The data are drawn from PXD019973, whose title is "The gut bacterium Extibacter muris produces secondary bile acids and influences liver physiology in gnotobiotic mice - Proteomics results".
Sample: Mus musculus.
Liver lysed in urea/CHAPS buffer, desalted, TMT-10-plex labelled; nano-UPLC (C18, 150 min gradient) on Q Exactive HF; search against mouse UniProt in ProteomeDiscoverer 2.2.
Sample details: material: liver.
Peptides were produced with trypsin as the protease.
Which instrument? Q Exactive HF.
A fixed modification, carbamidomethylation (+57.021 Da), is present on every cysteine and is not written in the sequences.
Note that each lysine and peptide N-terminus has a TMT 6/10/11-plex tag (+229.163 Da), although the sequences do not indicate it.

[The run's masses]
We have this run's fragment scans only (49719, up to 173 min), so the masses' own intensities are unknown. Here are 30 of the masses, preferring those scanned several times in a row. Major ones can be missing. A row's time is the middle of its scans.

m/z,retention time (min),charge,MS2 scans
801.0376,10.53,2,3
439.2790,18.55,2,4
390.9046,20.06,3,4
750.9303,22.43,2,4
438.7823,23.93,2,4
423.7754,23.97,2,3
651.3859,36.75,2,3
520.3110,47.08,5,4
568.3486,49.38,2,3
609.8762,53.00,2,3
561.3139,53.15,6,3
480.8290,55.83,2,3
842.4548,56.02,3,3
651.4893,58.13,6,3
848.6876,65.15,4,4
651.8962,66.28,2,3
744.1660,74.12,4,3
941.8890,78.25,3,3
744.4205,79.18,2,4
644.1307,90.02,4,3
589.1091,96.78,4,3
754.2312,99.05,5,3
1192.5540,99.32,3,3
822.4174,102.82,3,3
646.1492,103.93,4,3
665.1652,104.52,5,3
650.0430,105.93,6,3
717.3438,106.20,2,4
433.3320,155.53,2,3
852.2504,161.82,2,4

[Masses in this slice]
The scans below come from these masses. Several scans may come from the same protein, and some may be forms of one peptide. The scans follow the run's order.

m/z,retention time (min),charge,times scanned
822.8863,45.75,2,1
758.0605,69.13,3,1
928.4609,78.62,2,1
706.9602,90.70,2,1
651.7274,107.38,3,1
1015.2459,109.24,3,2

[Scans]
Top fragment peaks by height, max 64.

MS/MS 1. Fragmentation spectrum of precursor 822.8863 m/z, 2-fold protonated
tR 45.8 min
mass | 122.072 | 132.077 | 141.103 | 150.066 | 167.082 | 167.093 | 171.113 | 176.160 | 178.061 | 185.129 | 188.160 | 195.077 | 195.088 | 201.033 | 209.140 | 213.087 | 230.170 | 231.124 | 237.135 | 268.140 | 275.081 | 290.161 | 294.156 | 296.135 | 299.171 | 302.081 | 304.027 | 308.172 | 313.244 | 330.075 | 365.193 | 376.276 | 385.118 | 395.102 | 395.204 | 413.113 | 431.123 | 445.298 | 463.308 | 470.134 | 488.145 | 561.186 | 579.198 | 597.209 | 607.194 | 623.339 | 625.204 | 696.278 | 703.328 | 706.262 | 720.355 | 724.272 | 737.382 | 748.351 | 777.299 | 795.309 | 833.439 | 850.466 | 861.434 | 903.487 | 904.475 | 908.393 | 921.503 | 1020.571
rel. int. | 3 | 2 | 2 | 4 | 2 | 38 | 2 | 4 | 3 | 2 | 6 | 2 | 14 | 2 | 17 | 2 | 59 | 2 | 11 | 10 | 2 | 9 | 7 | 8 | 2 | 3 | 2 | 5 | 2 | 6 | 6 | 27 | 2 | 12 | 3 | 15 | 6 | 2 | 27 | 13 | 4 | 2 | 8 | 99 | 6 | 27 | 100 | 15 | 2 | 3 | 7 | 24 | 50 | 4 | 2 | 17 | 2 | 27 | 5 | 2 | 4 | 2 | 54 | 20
Fragment assignments: no ion series assigned
Interpretation: not identified

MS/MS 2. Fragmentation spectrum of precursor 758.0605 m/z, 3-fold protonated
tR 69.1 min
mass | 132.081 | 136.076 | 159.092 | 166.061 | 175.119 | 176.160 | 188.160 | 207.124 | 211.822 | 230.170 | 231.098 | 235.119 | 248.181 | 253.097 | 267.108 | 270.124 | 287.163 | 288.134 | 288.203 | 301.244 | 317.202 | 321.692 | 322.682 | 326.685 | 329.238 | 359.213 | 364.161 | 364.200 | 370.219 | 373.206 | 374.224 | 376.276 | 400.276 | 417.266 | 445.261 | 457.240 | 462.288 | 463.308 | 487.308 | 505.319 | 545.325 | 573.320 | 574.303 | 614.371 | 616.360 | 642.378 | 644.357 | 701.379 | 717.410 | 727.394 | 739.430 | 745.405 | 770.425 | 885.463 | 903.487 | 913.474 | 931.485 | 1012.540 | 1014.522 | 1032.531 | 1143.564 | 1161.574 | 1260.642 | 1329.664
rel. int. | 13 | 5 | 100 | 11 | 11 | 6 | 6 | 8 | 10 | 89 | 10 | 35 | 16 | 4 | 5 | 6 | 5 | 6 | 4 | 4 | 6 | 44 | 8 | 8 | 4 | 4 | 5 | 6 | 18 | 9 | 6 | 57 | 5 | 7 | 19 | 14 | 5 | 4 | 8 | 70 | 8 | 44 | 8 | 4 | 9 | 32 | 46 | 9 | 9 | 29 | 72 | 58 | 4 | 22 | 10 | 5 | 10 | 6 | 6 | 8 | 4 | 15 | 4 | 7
Fragment assignments:
376.276 → y1
505.319 → y2
642.378 → y3
321.692 → y3(2+)
739.430 → y4
370.219 → y4(2+)
1012.540 → y6
317.202 → b1
374.224 → b2
445.261 → b3
573.320 → b4
644.357 → b5
745.405 → b6
931.485 → b7
1032.531 → b8
1161.574 → b9
1260.642 → b10
487.308 → y2-H2O
727.394 → b6-H2O
913.474 → b7-H2O
1014.522 → b8-H2O
1143.564 → b9-H2O
1329.664 → b11-H2O
417.266 → a3
545.325 → a4
616.360 → a5
717.410 → a6
903.487 → a7
207.124 → internal-PH-CO
231.098 → internal-TE
235.119 → internal-PH
267.108 → internal-HE
270.124 → internal-TW-H2O
288.134 → internal-TW
364.161 → internal-PHE
159.092 → immonium W
230.170 → cleaved tag
Interpretation: SGAQATWTEVSWPHEK
Conf.: 99%

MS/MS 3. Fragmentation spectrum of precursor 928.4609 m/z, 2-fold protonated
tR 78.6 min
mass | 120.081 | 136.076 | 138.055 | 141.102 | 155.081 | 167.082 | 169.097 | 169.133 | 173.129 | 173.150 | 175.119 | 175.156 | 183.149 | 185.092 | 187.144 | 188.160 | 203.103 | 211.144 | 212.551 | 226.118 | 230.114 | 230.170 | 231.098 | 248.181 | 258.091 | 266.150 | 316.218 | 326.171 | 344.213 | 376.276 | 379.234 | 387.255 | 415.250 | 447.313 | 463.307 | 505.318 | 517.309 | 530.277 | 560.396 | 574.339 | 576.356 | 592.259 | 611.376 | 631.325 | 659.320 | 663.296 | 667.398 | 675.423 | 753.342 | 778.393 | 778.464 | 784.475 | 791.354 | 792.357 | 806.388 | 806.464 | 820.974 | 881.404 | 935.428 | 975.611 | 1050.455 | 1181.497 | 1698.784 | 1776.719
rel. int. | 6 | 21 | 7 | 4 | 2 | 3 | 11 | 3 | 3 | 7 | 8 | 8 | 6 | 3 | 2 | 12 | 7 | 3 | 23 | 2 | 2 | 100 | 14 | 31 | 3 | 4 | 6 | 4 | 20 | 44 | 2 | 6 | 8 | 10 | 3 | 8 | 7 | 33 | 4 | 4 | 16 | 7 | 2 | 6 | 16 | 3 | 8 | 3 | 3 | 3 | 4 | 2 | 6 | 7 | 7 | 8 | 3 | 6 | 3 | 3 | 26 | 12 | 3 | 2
Fragment assignments:
376.276 → y1
505.318 → y2
576.356 → y3
675.423 → y4
806.464 → y5
344.213 → b1
415.250 → b2
530.277 → b3
659.320 → b4
806.388 → b5
935.428 → b6
1050.455 → b7
1181.497 → b8
316.218 → a1
387.255 → a2
631.325 → a4
778.393 → a5
120.081 → immonium F
230.170 → cleaved tag
Interpretation: NADEFEDMVAEK
Conf.: 99%

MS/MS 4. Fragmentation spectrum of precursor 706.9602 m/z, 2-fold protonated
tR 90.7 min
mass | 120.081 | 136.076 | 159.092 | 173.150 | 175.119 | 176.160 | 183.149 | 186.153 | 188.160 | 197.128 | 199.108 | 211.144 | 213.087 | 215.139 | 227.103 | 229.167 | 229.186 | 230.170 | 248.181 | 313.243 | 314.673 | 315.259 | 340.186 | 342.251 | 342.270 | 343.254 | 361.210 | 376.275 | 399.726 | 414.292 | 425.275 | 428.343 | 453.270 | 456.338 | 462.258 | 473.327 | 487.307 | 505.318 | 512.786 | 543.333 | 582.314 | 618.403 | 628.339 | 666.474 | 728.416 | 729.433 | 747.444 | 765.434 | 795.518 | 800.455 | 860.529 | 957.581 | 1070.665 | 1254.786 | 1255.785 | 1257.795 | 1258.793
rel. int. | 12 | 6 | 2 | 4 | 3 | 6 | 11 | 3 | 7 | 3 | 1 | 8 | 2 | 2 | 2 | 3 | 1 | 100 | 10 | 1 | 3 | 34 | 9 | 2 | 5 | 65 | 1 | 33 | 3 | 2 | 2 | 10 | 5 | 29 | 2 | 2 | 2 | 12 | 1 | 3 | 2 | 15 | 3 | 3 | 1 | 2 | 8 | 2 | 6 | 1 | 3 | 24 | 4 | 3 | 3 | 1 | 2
Fragment assignments:
376.275 → y1
505.318 → y2
618.403 → y3
747.444 → y4
860.529 → y5
957.581 → y6
1070.665 → y7
343.254 → b1
456.338 → b2
666.474 → b4
795.518 → b5
487.307 → y2-H2O
729.433 → y4-H2O
315.259 → a1
428.343 → a2
183.149 → internal-LP-CO
211.144 → internal-LP
340.186 → internal-PLE
453.270 → internal-LPLE
582.314 → internal-PLELE
230.170 → cleaved tag
Interpretation: LLPLELEK
Conf.: 99%

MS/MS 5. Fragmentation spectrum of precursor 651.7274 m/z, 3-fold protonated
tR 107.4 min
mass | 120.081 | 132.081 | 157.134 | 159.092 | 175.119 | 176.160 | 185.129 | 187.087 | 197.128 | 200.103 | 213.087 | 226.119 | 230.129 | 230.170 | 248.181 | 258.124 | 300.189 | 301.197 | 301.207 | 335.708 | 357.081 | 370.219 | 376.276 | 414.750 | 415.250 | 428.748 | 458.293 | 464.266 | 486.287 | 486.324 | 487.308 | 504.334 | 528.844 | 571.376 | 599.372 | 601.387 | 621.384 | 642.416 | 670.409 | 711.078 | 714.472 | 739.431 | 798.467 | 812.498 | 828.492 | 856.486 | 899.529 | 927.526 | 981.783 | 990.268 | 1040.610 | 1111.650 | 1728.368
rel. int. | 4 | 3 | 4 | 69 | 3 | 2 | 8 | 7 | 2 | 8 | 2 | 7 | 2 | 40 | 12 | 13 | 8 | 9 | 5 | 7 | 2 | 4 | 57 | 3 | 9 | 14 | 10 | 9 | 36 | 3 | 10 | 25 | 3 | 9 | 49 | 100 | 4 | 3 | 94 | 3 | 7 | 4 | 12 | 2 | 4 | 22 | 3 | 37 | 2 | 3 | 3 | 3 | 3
Fragment assignments:
376.276 → y1
504.334 → y2
601.387 → y3
301.197 → y3(2+)
714.472 → y4
301.207 → b1
415.250 → b2
486.287 → b3
599.372 → b4
670.409 → b5
856.486 → b6
927.526 → b7
1040.610 → b8
1111.650 → b9
486.324 → y2-H2O
487.308 → y2-NH3
458.293 → a3
571.376 → a4
642.416 → a5
828.492 → a6
899.529 → a7
157.134 → internal-AI-CO
185.129 → internal-AI
200.103 → internal-AQ
226.119 → internal-PQ
230.129 → internal-AW-CO
258.124 → internal-AW
159.092 → immonium W
230.170 → cleaved tag
Interpretation: ANAIAWALAQIPQK
Conf.: 99%

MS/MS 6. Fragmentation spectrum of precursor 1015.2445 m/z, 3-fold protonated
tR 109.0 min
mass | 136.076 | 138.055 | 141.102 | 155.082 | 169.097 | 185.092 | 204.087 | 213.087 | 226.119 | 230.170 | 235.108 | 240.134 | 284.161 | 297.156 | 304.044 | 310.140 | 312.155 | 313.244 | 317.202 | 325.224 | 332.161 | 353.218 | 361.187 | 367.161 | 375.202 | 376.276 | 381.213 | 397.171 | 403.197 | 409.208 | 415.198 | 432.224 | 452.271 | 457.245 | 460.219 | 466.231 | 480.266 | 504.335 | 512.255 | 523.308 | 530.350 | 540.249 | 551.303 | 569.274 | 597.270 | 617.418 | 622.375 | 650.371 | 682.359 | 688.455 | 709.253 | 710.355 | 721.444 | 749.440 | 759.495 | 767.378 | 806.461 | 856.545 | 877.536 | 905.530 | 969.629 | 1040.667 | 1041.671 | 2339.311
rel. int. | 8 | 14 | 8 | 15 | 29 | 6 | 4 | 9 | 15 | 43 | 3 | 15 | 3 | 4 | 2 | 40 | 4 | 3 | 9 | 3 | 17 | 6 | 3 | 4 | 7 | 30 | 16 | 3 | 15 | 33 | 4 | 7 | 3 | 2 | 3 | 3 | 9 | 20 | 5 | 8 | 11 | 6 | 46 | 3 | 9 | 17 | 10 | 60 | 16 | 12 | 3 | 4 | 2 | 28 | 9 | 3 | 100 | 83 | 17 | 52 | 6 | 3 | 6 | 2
Fragment assignments: no ion series assigned
Interpretation: none found

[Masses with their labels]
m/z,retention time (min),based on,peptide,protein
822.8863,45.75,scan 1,unassigned,-
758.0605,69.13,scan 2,SGAQATWTEVSWPHEK,Hpx
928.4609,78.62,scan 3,NADEFEDMVAEK,Rpl10
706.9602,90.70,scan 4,LLPLELEK,Pah
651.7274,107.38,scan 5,ANAIAWALAQIPQK,Ugt2b17
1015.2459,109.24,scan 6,unassigned,-